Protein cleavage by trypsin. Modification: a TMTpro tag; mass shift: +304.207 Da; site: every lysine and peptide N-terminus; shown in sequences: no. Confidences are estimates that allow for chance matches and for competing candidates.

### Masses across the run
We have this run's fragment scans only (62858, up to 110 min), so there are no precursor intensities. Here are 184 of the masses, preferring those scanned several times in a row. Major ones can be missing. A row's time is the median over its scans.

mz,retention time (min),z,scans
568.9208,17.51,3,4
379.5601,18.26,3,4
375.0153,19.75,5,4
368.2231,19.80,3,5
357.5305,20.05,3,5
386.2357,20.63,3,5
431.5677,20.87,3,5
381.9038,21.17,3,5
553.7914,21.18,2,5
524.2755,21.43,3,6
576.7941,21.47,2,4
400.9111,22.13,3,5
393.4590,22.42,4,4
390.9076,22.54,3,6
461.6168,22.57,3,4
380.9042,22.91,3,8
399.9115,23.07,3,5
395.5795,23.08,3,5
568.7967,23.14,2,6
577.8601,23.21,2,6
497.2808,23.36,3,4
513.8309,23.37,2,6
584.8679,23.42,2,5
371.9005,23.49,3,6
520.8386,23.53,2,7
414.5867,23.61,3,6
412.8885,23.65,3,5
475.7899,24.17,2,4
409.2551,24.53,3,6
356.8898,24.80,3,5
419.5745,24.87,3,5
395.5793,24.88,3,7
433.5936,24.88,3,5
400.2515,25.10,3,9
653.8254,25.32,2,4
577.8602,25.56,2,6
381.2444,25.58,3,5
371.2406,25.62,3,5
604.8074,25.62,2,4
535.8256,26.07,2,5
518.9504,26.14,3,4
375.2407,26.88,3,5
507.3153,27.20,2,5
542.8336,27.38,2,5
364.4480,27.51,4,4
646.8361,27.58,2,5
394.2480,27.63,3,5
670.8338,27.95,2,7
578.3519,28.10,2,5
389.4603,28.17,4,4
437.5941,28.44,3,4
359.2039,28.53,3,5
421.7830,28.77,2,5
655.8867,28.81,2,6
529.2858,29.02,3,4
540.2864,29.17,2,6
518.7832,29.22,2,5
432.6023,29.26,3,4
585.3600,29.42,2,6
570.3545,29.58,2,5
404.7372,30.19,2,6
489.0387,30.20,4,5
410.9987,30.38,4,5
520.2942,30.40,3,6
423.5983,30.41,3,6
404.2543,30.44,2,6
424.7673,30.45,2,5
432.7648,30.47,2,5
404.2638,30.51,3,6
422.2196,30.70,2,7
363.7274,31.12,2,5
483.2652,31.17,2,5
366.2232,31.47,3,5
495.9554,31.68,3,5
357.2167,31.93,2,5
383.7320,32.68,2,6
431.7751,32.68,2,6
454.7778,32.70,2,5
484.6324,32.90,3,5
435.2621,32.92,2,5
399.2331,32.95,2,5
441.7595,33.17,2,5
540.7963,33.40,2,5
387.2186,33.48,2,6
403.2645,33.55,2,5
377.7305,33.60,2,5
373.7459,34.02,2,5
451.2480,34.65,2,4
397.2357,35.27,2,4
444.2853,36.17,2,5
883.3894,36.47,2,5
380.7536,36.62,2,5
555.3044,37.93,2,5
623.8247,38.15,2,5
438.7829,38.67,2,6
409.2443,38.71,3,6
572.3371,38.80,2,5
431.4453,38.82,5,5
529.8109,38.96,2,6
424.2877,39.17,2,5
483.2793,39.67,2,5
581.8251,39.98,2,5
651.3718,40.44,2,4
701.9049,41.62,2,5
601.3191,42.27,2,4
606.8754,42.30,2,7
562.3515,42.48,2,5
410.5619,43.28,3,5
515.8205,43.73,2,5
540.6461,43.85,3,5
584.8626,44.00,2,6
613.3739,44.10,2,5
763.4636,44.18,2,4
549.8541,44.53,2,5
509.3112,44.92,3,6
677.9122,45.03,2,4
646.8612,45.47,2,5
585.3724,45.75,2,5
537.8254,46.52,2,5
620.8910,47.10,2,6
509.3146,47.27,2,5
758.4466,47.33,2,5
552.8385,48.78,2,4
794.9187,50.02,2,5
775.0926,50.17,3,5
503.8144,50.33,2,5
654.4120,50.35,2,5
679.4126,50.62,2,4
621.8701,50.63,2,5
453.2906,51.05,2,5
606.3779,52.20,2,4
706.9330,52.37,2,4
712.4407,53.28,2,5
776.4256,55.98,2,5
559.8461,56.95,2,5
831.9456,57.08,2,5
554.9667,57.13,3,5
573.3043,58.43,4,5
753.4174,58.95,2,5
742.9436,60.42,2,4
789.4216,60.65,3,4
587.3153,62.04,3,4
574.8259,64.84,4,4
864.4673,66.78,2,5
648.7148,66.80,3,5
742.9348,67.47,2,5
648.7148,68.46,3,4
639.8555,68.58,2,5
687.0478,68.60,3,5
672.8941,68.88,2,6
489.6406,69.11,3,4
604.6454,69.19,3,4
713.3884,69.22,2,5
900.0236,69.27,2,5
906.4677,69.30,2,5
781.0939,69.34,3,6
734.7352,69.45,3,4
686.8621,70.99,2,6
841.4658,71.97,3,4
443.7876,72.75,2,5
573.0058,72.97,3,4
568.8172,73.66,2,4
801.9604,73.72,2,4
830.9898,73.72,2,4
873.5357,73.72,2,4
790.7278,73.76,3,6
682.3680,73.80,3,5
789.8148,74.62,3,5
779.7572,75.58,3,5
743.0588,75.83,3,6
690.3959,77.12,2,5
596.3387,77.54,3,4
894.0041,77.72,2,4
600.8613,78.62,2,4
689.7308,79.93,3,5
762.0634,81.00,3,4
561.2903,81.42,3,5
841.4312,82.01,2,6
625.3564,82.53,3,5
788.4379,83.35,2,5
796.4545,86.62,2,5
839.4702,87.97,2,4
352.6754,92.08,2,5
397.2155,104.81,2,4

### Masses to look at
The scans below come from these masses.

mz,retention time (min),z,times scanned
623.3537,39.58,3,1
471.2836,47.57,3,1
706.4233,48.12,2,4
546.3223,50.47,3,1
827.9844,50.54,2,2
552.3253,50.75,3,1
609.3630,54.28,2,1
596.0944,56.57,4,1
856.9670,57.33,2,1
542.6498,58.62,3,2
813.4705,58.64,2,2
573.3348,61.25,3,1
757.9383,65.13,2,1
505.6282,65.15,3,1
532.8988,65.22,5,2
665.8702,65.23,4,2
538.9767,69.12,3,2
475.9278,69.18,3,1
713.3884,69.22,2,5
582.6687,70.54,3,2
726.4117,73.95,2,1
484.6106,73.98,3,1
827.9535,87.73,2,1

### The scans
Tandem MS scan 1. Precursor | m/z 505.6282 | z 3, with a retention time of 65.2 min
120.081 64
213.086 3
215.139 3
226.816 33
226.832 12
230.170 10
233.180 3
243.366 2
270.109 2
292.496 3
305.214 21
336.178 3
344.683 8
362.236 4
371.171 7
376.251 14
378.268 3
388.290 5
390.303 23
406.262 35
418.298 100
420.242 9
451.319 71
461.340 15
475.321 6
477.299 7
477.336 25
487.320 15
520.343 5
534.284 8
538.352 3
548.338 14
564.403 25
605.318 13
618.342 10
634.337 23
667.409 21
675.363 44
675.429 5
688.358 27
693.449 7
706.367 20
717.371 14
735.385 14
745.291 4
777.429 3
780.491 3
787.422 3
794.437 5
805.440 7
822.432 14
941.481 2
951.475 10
Sequences that fit:
#1 TPDGFEIK: 99%
Labelled peaks: 451.319 y1 | 564.403 y2 | 693.449 y3 | 406.262 b1 | 618.342 b3 | 675.363 b4 | 822.432 b5 | 951.475 b6 | 675.429 y3-H2O | 378.268 a1 | 475.321 a2 | 794.437 a5 | 270.109 int(PDG) | 120.081 imm(F) | 305.214 cleaved tag

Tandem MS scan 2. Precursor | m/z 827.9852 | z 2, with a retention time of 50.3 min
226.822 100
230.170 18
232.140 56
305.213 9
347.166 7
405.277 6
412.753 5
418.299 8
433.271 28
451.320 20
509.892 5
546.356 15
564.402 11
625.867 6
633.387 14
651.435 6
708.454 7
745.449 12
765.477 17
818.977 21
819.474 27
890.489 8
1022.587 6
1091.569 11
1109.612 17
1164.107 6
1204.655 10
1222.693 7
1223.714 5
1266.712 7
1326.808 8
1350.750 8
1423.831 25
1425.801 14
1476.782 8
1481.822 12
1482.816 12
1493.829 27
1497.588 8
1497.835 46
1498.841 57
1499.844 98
Sequences that fit:
#1 QLSQEGGSLK: 99%
Labelled peaks: 451.320 y1 | 564.402 y2 | 651.435 y3 | 708.454 y4 | 765.477 y5 | 1022.587 y7 | 1109.612 y8 | 1222.693 y9 | 433.271 b1 | 546.356 b2 | 633.387 b3 | 890.489 b5 | 1091.569 b8 | 1204.655 b9 | 405.277 a1 | 818.977 precursor-H2O++ | 819.474 precursor-NH3++ | 305.213 cleaved tag

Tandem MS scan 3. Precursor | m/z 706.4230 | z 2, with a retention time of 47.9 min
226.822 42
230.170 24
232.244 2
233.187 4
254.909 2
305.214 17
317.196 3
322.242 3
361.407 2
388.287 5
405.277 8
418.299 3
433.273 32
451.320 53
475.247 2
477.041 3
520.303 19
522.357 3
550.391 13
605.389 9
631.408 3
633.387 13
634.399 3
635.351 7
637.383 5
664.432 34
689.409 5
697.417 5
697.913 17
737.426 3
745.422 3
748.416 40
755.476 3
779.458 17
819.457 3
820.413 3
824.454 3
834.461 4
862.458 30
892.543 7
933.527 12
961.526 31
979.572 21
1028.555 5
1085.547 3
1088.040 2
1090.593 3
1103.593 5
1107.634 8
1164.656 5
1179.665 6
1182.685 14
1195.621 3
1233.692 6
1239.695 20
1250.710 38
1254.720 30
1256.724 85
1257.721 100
Sequences that fit:
#1 QSLDNVK: 99%
Labelled peaks: 451.320 y1 | 550.391 y2 | 664.432 y3 | 779.458 y4 | 892.543 y5 | 979.572 y6 | 433.273 b1 | 520.303 b2 | 633.387 b3 | 748.416 b4 | 862.458 b5 | 961.526 b6 | 405.277 a1 | 605.389 a3 | 834.461 a5 | 933.527 a6 | 697.417 precursor-H2O++ | 697.913 precursor-NH3++ | 305.214 cleaved tag

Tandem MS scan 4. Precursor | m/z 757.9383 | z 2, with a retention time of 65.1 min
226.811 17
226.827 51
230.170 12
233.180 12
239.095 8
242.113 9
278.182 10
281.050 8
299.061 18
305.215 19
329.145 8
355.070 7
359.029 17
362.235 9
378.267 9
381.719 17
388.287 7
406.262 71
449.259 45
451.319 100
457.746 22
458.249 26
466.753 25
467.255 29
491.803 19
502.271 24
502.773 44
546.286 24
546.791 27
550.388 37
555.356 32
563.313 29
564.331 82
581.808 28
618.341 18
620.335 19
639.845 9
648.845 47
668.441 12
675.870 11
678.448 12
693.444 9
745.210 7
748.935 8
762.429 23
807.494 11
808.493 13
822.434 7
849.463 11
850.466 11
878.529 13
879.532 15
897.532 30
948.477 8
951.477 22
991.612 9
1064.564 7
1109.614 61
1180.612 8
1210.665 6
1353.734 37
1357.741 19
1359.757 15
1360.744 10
The same neutral mass as scan 1, in a different charge state and at about the same time. The peaks in common include that scan's b1, b3, b5, b6, y1 and y3.
Sequences that fit:
#1 TPDGFEIK: 90%
Labelled peaks: 451.319 y1 | 693.444 y3 | 897.532 y5 | 1109.614 y7 | 406.262 b1 | 618.341 b3 | 822.434 b5 | 951.477 b6 | 1064.564 b7 | 879.532 y5-H2O | 546.791 y7-NH3++ | 378.267 a1 | 748.935 precursor-H2O++ | 305.215 cleaved tag

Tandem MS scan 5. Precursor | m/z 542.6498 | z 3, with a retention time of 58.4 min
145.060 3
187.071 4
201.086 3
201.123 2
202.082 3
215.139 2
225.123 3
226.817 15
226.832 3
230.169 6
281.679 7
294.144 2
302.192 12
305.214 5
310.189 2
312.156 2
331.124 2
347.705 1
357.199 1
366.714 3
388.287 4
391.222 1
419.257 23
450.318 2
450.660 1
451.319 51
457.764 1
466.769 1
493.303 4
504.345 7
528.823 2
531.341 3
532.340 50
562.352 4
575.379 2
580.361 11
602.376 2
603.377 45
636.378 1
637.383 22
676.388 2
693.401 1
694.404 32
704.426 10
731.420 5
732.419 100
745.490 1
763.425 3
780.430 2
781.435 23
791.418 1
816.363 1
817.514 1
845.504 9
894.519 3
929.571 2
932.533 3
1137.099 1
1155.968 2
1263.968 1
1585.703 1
Sequences that fit:
#1 NIAELSGGEK: 99%
Labelled peaks: 451.319 y1 | 580.361 y2 | 637.383 y3 | 694.404 y4 | 347.705 y4++ | 781.435 y5 | 391.222 y5++ | 894.519 y6 | 419.257 b1 | 532.340 b2 | 603.377 b3 | 732.419 b4 | 845.504 b5 | 932.533 b6 | 562.352 y2-H2O | 281.679 y2-H2O++ | 310.189 y3-H2O++ | 676.388 y4-H2O | 763.425 y5-H2O | 504.345 a2 | 575.379 a3 | 704.426 a4 | 145.060 int(SG) | 187.071 int(GE) | 201.086 int(AE) | 201.123 int(LS) | 202.082 int(SGG) | 331.124 int(SGGE) | 305.214 cleaved tag

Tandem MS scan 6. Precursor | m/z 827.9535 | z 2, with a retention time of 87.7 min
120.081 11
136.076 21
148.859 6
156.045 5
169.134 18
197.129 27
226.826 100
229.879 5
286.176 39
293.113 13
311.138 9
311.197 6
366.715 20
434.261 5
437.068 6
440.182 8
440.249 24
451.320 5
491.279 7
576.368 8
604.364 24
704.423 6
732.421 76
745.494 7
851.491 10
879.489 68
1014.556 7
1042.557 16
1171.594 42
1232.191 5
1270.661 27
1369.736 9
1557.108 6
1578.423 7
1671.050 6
Sequences that fit:
#1 EGLQFYEVVPVA: 99%
Labelled peaks: 286.176 y3 | 434.261 b1 | 491.279 b2 | 604.364 b3 | 732.421 b4 | 879.489 b5 | 1042.557 b6 | 1171.594 b7 | 1270.661 b8 | 1369.736 b9 | 576.368 a3 | 704.423 a4 | 851.491 a5 | 1014.556 a6 | 169.134 int(VP-CO) | 197.129 int(VP) | 293.113 int(YE) | 311.138 int(FY) | 440.182 int(FYE) | 120.081 imm(F) | 136.076 imm(Y)

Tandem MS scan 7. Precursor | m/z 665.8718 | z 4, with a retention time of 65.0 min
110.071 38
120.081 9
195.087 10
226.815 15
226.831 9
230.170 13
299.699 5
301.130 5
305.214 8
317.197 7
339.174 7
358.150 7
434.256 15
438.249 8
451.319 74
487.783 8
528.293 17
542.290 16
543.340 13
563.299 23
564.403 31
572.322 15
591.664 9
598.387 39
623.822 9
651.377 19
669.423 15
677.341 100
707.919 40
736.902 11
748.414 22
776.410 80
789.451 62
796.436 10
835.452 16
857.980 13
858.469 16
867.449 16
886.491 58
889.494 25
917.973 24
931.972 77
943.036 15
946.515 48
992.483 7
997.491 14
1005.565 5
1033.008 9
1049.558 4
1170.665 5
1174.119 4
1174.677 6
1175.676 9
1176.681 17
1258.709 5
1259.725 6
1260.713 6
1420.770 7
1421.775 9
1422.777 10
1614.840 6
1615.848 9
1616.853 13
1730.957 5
Sequences that fit:
#1 EENVIGHYITDRDHIIK: 99%
Labelled peaks: 451.319 y1 | 564.403 y2 | 543.340 y6++ | 651.377 y8++ | 707.919 y9++ | 789.451 y10++ | 857.980 y11++ | 572.322 y11+++ | 886.491 y12++ | 943.036 y13++ | 434.256 b1 | 563.299 b2 | 677.341 b3 | 776.410 b4 | 889.494 b5 | 946.515 b6 | 542.290 b7++ | 623.822 b8++ | 748.414 a4 | 195.087 int(GH) | 301.130 int(HY) | 358.150 int(GHY) | 110.071 imm(H) | 305.214 cleaved tag

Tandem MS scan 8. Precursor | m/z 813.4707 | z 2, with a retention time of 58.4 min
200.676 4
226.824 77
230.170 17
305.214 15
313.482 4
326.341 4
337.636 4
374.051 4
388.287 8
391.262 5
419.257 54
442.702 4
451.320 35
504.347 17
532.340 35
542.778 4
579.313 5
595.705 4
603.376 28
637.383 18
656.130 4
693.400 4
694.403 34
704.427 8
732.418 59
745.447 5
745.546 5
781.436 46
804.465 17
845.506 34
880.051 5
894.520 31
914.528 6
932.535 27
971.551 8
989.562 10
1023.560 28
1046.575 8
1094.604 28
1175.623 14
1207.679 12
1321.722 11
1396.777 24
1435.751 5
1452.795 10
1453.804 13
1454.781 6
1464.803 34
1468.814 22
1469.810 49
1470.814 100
The same neutral mass as scan 5, in a different charge state and at about the same time. Recurring here: scan 5's b4, b5, b6, y1, y3, y4, y5 and y6.
Sequences that fit:
#1 NIAELSGGEK: 99%
Labelled peaks: 451.320 y1 | 637.383 y3 | 694.403 y4 | 781.436 y5 | 894.520 y6 | 1023.560 y7 | 1094.604 y8 | 1207.679 y9 | 419.257 b1 | 532.340 b2 | 603.376 b3 | 732.418 b4 | 845.506 b5 | 932.535 b6 | 989.562 b7 | 1046.575 b8 | 1175.623 b9 | 914.528 b6-H2O | 971.551 b7-H2O | 391.262 a1 | 504.347 a2 | 704.427 a4 | 804.465 precursor-H2O++ | 305.214 cleaved tag

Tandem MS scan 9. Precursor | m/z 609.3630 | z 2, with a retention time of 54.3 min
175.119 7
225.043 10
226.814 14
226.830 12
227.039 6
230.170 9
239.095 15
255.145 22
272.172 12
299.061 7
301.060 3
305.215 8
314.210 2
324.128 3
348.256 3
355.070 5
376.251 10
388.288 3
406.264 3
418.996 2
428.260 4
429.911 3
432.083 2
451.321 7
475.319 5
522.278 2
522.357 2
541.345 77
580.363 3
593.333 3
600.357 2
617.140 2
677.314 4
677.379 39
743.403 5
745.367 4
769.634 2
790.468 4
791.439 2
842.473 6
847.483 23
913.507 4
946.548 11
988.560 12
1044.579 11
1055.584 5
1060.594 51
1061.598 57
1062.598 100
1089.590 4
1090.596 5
Sequences that fit:
#1 AVSDLGVPR: 99%
Labelled peaks: 175.119 y1 | 272.172 y2 | 428.260 y4 | 541.345 y5 | 743.403 y7 | 842.473 y8 | 376.251 b1 | 475.319 b2 | 677.379 b4 | 790.468 b5 | 847.483 b6 | 946.548 b7 | 255.145 y2-NH3 | 348.256 a1 | 600.357 precursor-H2O++ | 305.215 cleaved tag

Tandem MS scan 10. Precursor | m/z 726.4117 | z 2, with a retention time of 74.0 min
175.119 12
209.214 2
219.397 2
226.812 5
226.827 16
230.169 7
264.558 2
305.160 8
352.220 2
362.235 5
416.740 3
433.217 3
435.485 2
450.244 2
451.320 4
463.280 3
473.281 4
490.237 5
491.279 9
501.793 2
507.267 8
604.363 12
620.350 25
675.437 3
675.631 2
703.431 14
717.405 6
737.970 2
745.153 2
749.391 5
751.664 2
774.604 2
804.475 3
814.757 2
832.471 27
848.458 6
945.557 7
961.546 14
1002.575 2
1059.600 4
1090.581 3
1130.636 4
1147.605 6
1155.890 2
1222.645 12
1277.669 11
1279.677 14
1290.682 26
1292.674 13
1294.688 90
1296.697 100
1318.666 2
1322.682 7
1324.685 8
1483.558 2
Sequences that fit:
#1 GELVEIGGAFR: 99%
Labelled peaks: 175.119 y1 | 450.244 y4 | 507.267 y5 | 620.350 y6 | 749.391 y7 | 848.458 y8 | 961.546 y9 | 1090.581 y10 | 362.235 b1 | 491.279 b2 | 604.363 b3 | 703.431 b4 | 832.471 b5 | 945.557 b6 | 1002.575 b7 | 1059.600 b8 | 1130.636 b9 | 305.160 y2-NH3 | 433.217 y4-NH3 | 490.237 y5-NH3 | 463.280 a2 | 675.437 a4 | 804.475 a5 | 717.405 precursor-H2O++

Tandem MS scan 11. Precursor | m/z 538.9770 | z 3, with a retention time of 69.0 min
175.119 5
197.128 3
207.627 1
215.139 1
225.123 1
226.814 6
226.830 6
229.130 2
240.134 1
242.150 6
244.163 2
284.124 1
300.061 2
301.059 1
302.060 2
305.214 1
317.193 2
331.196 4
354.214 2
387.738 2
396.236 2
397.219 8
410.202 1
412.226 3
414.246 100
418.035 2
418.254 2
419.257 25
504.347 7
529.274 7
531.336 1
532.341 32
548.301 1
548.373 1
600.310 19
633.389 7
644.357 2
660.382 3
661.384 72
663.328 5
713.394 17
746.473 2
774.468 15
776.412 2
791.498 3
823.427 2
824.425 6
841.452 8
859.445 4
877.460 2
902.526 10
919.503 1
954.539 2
Sequences that fit:
#1 NLELQLADPAAR: 99%
Labelled peaks: 175.119 y1 | 317.193 y3 | 414.246 y4 | 207.627 y4++ | 529.274 y5 | 600.310 y6 | 713.394 y7 | 841.452 y8 | 954.539 y9 | 419.257 b1 | 532.341 b2 | 661.384 b3 | 774.468 b4 | 902.526 b5 | 229.130 y2-NH3 | 396.236 y4-H2O | 397.219 y4-NH3 | 824.425 y8-NH3 | 412.226 y8-H2O++ | 644.357 b3-NH3 | 504.347 a2 | 633.389 a3 | 746.473 a4 | 240.134 int(PAA) | 242.150 int(LQ) | 284.124 int(ADP) | 305.214 cleaved tag

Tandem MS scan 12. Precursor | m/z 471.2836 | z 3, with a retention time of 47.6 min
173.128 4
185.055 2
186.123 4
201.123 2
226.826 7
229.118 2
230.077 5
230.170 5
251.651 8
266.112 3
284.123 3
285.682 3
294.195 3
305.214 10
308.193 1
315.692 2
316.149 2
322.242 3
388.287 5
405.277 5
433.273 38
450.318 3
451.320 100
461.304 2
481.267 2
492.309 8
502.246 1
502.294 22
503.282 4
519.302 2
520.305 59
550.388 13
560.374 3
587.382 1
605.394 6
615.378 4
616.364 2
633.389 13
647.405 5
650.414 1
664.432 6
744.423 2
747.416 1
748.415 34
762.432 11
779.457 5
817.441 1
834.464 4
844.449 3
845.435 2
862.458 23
The same neutral mass as scan 3, in a different charge state and at about the same time. The peaks in common include that scan's b2, b3, b4, b5, y1, y2, y3 and y4.
Sequences that fit:
#1 QSLDNVK: 99%
Labelled peaks: 451.320 y1 | 550.388 y2 | 664.432 y3 | 779.457 y4 | 433.273 b1 | 520.305 b2 | 633.389 b3 | 748.415 b4 | 862.458 b5 | 647.405 y3-NH3 | 762.432 y4-NH3 | 502.294 b2-H2O | 503.282 b2-NH3 | 615.378 b3-H2O | 616.364 b3-NH3 | 844.449 b5-H2O | 845.435 b5-NH3 | 405.277 a1 | 492.309 a2 | 605.394 a3 | 834.464 a5 | 173.128 int(SL-CO) | 201.123 int(SL) | 229.118 int(LD) | 230.077 int(DN) | 316.149 int(SLD) | 305.214 cleaved tag

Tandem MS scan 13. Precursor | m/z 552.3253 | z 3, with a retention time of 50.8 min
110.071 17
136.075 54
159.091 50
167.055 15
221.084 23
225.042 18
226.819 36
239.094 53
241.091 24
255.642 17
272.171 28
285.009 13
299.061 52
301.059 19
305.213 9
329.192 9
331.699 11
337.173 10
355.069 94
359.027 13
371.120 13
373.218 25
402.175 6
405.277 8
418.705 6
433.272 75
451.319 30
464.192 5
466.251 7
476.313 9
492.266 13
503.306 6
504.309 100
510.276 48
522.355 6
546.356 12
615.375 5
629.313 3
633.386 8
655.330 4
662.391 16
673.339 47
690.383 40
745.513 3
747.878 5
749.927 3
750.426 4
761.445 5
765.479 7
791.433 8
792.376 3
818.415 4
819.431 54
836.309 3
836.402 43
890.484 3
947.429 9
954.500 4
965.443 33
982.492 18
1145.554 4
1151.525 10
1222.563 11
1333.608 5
The same neutral mass as scan 2, at another charge and at about the same time. The peaks in common include scan 2's b1, b2, b3, b5, y1 and y5.
Sequences that fit:
#1 QLSQEGGSLK: 90%
Labelled peaks: 451.319 y1 | 765.479 y5 | 433.272 b1 | 546.356 b2 | 633.386 b3 | 761.445 b4 | 890.484 b5 | 615.375 b3-H2O | 405.277 a1 | 305.213 cleaved tag
Looks chimeric with: QAWEYYHTPR (3+), giving 272.171 y2 | 373.218 y3 | 504.309 b2 | 510.276 y4 | 673.339 y5 | 690.383 b3 | 819.431 b4 | 836.402 y6 | 965.443 y7 | 982.492 b5 | 1145.554 b6 | 1151.525 y8 | 1222.563 y9

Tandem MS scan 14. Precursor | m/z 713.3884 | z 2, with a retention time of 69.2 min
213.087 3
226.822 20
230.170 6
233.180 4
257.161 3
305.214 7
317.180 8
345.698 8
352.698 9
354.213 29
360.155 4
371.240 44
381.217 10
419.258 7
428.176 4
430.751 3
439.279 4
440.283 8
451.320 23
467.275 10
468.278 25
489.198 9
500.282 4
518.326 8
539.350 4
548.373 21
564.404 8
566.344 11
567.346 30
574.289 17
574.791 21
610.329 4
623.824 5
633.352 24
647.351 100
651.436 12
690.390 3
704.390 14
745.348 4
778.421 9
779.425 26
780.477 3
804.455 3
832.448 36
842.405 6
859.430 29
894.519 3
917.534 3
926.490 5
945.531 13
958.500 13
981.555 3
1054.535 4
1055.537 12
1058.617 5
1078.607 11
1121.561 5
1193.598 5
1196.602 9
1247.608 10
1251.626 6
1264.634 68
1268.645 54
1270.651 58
Sequences that fit:
#1 YVPDFEPVR: 99%
Labelled peaks: 371.240 y3 | 500.282 y4 | 647.351 y5 | 859.430 y7 | 958.500 y8 | 468.278 b1 | 567.346 b2 | 779.425 b4 | 926.490 b5 | 1055.537 b6 | 257.161 y2-NH3 | 354.213 y3-NH3 | 745.348 y6-NH3 | 842.405 y7-NH3 | 440.283 a1 | 539.350 a2 | 704.390 precursor-H2O++ | 360.155 int(PDF) | 489.198 int(PDFE) | 305.214 cleaved tag
Looks chimeric with: NVDAQLLPSNESLK (3+), giving 451.320 y1 | 518.326 b2 | 564.404 y2 | 633.352 b3 | 651.436 y3 | 780.477 y4 | 832.448 b5 | 894.519 y5 | 945.531 b6 | 981.555 y6 | 1058.617 b7 | 1078.607 y7

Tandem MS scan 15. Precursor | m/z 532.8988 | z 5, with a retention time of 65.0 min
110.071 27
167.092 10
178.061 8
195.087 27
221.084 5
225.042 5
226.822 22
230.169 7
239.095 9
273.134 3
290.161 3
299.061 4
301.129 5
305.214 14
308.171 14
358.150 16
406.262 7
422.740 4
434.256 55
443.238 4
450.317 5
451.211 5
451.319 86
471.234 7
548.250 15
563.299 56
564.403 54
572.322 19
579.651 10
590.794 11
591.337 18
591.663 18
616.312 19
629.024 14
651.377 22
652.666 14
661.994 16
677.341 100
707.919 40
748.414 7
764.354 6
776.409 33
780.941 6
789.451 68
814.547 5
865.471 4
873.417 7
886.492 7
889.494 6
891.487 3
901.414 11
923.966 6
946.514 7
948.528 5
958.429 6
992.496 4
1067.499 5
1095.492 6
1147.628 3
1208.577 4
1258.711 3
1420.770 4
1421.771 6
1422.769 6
The same neutral mass as scan 7, in a different charge state and at about the same time. Shared peaks include that scan's b6, y1, y2, y8++, y9++, y10++, y11+++ and y12++.
Sequences that fit:
#1 EENVIGHYITDRDHIIK: 99%
Labelled peaks: 451.319 y1 | 564.403 y2 | 814.547 y4 | 651.377 y8++ | 707.919 y9++ | 789.451 y10++ | 572.322 y11+++ | 886.492 y12++ | 629.024 y13+++ | 434.256 b1 | 563.299 b2 | 677.341 b3 | 776.409 b4 | 889.494 b5 | 946.514 b6 | 923.966 b13++ | 616.312 b13+++ | 992.496 b14++ | 661.994 b14+++ | 780.941 y10-NH3++ | 406.262 a1 | 748.414 a4 | 167.092 int(GH-CO) | 195.087 int(GH) | 273.134 int(HY-CO) | 301.129 int(HY) | 308.171 int(IGH) | 358.150 int(GHY) | 471.234 int(IGHY) | 110.071 imm(H) | 305.214 cleaved tag

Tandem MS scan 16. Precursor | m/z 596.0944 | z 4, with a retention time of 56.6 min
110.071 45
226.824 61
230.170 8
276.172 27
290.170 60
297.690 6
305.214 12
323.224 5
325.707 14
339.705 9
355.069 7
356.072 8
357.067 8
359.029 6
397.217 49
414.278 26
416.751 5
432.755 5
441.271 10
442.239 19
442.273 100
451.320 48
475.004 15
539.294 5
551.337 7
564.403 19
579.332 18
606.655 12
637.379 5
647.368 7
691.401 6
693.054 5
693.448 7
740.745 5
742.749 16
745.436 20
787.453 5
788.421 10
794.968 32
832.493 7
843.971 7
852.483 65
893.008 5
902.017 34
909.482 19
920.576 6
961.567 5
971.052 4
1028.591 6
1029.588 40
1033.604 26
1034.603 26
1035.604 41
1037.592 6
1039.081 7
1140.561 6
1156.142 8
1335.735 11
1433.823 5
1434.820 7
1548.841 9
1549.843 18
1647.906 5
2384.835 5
Sequences that fit:
#1 HHVDVGQIRDNLEIK: 99%
Labelled peaks: 451.320 y1 | 564.403 y2 | 693.448 y3 | 920.576 y5 | 1035.604 y6 | 745.436 y10++ | 794.968 y11++ | 852.483 y12++ | 902.017 y13++ | 647.368 y14+++ | 442.273 b1 | 579.332 b2 | 290.170 b2++ | 339.705 b3++ | 397.217 b4++ | 539.294 b7++ | 788.421 b11++ | 909.482 b13++ | 606.655 b13+++ | 843.971 y12-NH3++ | 893.008 y13-H2O++ | 414.278 a1 | 551.337 a2 | 110.071 imm(H) | 305.214 cleaved tag

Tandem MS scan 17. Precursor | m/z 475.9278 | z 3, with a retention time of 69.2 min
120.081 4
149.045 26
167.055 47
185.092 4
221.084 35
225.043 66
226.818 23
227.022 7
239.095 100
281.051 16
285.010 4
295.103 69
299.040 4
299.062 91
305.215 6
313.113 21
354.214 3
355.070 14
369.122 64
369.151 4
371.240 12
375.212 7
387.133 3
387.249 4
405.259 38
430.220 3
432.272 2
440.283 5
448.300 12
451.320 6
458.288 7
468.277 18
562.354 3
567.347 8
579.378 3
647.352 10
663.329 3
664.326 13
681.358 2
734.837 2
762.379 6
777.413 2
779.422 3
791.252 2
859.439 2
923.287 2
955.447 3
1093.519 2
The same neutral mass as scan 14, in a different charge state and at about the same time. Recurring here: that scan's b1, b2, b4, y3, y5 and y7.
Sequences that fit:
#1 YVPDFEPVR: 90%
Labelled peaks: 371.240 y3 | 647.352 y5 | 762.379 y6 | 859.439 y7 | 430.220 y7++ | 468.277 b1 | 567.347 b2 | 779.422 b4 | 354.214 y3-NH3 | 440.283 a1 | 120.081 imm(F) | 305.215 cleaved tag

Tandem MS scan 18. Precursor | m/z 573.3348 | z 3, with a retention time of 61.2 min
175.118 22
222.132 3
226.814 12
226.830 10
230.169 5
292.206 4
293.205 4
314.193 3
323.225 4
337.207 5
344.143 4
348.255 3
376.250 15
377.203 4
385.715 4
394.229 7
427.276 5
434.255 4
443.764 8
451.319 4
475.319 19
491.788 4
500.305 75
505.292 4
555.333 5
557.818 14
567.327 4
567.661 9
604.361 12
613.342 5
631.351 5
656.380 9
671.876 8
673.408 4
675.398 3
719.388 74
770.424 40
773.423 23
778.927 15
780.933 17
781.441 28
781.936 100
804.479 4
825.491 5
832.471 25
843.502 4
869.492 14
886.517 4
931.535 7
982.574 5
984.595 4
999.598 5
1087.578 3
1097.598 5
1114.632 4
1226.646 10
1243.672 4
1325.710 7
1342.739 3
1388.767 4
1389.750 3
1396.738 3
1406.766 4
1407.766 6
Sequences that fit:
#1 AVEDLVNTQIRR: 99%
Labelled peaks: 175.118 y1 | 673.408 y5 | 337.207 y5++ | 394.229 y6++ | 886.517 y7 | 443.764 y7++ | 999.598 y8 | 500.305 y8++ | 1114.632 y9 | 557.818 y9++ | 1243.672 y10 | 1342.739 y11 | 671.876 y11++ | 376.250 b1 | 475.319 b2 | 604.361 b3 | 719.388 b4 | 832.471 b5 | 931.535 b6 | 314.193 y2-NH3 | 427.276 y3-NH3 | 555.333 y4-NH3 | 656.380 y5-NH3 | 770.424 y6-NH3 | 385.715 y6-NH3++ | 869.492 y7-NH3 | 982.574 y8-NH3 | 491.788 y8-NH3++ | 1097.598 y9-NH3 | 1226.646 y10-NH3 | 1325.710 y11-NH3 | 348.255 a1 | 804.479 a5 | 567.327 precursor-H2O+++ | 567.661 precursor-NH3+++ | 344.143 int(VED)

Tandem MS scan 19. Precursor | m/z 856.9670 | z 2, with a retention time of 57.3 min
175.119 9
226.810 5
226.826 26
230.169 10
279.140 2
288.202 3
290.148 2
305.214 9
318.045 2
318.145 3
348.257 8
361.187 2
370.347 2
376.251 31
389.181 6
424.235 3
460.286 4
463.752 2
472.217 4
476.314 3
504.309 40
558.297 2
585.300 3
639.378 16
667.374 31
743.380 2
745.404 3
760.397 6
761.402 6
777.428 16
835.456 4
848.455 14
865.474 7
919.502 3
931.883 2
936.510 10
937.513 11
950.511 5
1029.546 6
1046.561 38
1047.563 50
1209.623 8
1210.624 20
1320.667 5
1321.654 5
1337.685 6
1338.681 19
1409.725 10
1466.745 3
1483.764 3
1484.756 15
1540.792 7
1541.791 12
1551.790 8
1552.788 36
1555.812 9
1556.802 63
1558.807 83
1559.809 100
Sequences that fit:
#1 AQYPTAPGYATLR: 99%
Labelled peaks: 175.119 y1 | 288.202 y2 | 460.286 y4 | 777.428 y7 | 848.455 y8 | 1046.561 y10 | 1209.623 y11 | 1337.685 y12 | 376.251 b1 | 504.309 b2 | 667.374 b3 | 865.474 b5 | 936.510 b6 | 760.397 y7-NH3 | 1320.667 y12-NH3 | 348.257 a1 | 476.314 a2 | 639.378 a3 | 318.145 int(PGY) | 389.181 int(QYP) | 305.214 cleaved tag | 937.513 b6 isotope

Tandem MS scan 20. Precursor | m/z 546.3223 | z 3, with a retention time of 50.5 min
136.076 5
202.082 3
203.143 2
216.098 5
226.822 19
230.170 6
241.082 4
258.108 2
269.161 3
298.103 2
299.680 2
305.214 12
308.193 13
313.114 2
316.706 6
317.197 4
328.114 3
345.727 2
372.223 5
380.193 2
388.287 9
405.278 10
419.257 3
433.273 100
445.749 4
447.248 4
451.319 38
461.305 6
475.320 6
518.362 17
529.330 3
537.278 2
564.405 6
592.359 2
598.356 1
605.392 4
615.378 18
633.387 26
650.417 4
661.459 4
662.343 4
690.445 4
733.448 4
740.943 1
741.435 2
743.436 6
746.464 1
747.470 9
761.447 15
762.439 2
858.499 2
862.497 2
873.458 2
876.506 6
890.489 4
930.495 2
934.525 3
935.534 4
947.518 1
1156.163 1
Compared with scan 13, the neutral mass is about 18.01 Da lighter. The peaks in common include that scan's b1, b3, b4, b5 and y1. Shifted by that mass: scan 13's y5 to 747.470.
Sequences that fit:
#1 QLSQEGGS(-h2o)LK: 90%
Labelled peaks: 451.319 y1 | 564.405 y2 | 690.445 y4 | 345.727 y4++ | 747.470 y5 | 876.506 y6 | 433.273 b1 | 633.387 b3 | 761.447 b4 | 890.489 b5 | 947.518 b6 | 858.499 y6-H2O | 529.330 b2-NH3 | 615.378 b3-H2O | 743.436 b4-H2O | 873.458 b5-NH3 | 930.495 b6-NH3 | 405.278 a1 | 518.362 a2 | 605.392 a3 | 733.448 a4 | 862.497 a5 | 216.098 int(SQ) | 258.108 int(QE) | 313.114 int(EGGS(-h2o)) | 305.214 cleaved tag

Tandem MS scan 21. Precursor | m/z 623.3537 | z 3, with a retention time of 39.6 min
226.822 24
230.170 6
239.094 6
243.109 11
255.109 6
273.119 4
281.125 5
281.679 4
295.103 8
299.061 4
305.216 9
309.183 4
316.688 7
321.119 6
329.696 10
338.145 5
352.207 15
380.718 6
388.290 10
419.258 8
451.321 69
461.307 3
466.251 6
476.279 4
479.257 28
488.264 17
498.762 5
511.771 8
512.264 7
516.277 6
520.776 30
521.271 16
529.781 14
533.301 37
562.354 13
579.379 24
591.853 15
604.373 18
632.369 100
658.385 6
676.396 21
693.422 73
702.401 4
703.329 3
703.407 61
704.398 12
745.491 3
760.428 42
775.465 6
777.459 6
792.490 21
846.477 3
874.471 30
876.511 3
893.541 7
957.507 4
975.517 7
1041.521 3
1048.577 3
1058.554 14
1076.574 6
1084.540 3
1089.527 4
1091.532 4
Sequences that fit:
#1 NGGVAGNTTVNQK: 99%
Labelled peaks: 451.321 y1 | 579.379 y2 | 693.422 y3 | 792.490 y4 | 893.541 y5 | 419.258 b1 | 476.279 b2 | 533.301 b3 | 632.369 b4 | 703.407 b5 | 760.428 b6 | 874.471 b7 | 975.517 b8 | 1076.574 b9 | 562.354 y2-NH3 | 281.679 y2-NH3++ | 676.396 y3-NH3 | 775.465 y4-NH3 | 876.511 y5-NH3 | 516.277 b3-NH3 | 957.507 b8-H2O | 1058.554 b9-H2O | 604.373 a4 | 846.477 a7 | 1048.577 a9 | 243.109 int(NQ) | 255.109 int(GNT-H2O) | 273.119 int(GNT) | 305.216 cleaved tag

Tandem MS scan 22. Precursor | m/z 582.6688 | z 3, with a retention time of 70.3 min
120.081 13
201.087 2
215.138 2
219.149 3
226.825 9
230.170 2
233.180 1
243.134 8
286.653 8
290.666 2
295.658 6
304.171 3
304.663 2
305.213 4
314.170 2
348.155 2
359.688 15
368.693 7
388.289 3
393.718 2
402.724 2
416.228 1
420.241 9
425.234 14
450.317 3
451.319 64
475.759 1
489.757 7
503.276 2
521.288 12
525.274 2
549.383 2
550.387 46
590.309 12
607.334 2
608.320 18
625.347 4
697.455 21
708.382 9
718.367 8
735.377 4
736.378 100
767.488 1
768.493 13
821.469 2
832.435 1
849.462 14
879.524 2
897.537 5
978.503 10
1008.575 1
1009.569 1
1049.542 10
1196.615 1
Sequences that fit:
#1 DTSQIEAFVK: 99%
Labelled peaks: 451.319 y1 | 550.387 y2 | 697.455 y3 | 768.493 y4 | 897.537 y5 | 420.241 b1 | 521.288 b2 | 608.320 b3 | 736.378 b4 | 849.462 b5 | 978.503 b6 | 1049.542 b7 | 1196.615 b8 | 879.524 y5-H2O | 503.276 b2-H2O | 590.309 b3-H2O | 718.367 b4-H2O | 832.435 b5-NH3 | 708.382 a4 | 821.469 a5 | 201.087 int(EA) | 215.138 int(IE-CO) | 243.134 int(IE) | 314.170 int(IEA) | 348.155 int(EAF) | 120.081 imm(F) | 305.213 cleaved tag

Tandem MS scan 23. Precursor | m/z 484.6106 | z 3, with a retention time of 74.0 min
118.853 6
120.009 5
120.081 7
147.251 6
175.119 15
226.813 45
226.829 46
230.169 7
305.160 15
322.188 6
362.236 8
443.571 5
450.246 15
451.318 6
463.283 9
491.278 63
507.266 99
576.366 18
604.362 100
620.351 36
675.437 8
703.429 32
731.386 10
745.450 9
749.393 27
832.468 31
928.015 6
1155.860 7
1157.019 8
The same neutral mass as scan 10, in a different charge state and at about the same time. The peaks in common include scan 10's b3, b4, b5, y1, y4, y5, y6 and y7.
Sequences that fit:
#1 GELVEIGGAFR: 99%
Labelled peaks: 175.119 y1 | 322.188 y2 | 450.246 y4 | 507.266 y5 | 620.351 y6 | 749.393 y7 | 362.236 b1 | 491.278 b2 | 604.362 b3 | 703.429 b4 | 832.468 b5 | 305.160 y2-NH3 | 731.386 y7-H2O | 463.283 a2 | 576.366 a3 | 675.437 a4 | 120.081 imm(F)

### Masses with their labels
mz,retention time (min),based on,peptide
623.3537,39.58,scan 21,NGGVAGNTTVNQK
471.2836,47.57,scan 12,QSLDNVK
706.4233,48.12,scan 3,QSLDNVK
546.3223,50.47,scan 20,QLSQEGGS(-h2o)LK
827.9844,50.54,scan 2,QLSQEGGSLK
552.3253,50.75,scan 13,QLSQEGGSLK
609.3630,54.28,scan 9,AVSDLGVPR
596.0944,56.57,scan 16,HHVDVGQIRDNLEIK
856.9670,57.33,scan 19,AQYPTAPGYATLR
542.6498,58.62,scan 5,NIAELSGGEK
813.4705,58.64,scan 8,NIAELSGGEK
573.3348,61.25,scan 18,AVEDLVNTQIRR
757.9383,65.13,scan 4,TPDGFEIK
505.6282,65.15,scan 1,TPDGFEIK
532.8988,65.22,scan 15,EENVIGHYITDRDHIIK
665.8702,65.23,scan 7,EENVIGHYITDRDHIIK
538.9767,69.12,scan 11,NLELQLADPAAR
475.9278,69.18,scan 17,YVPDFEPVR
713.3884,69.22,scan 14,YVPDFEPVR
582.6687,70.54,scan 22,DTSQIEAFVK
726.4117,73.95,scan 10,GELVEIGGAFR
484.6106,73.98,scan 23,GELVEIGGAFR
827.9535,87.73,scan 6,EGLQFYEVVPVA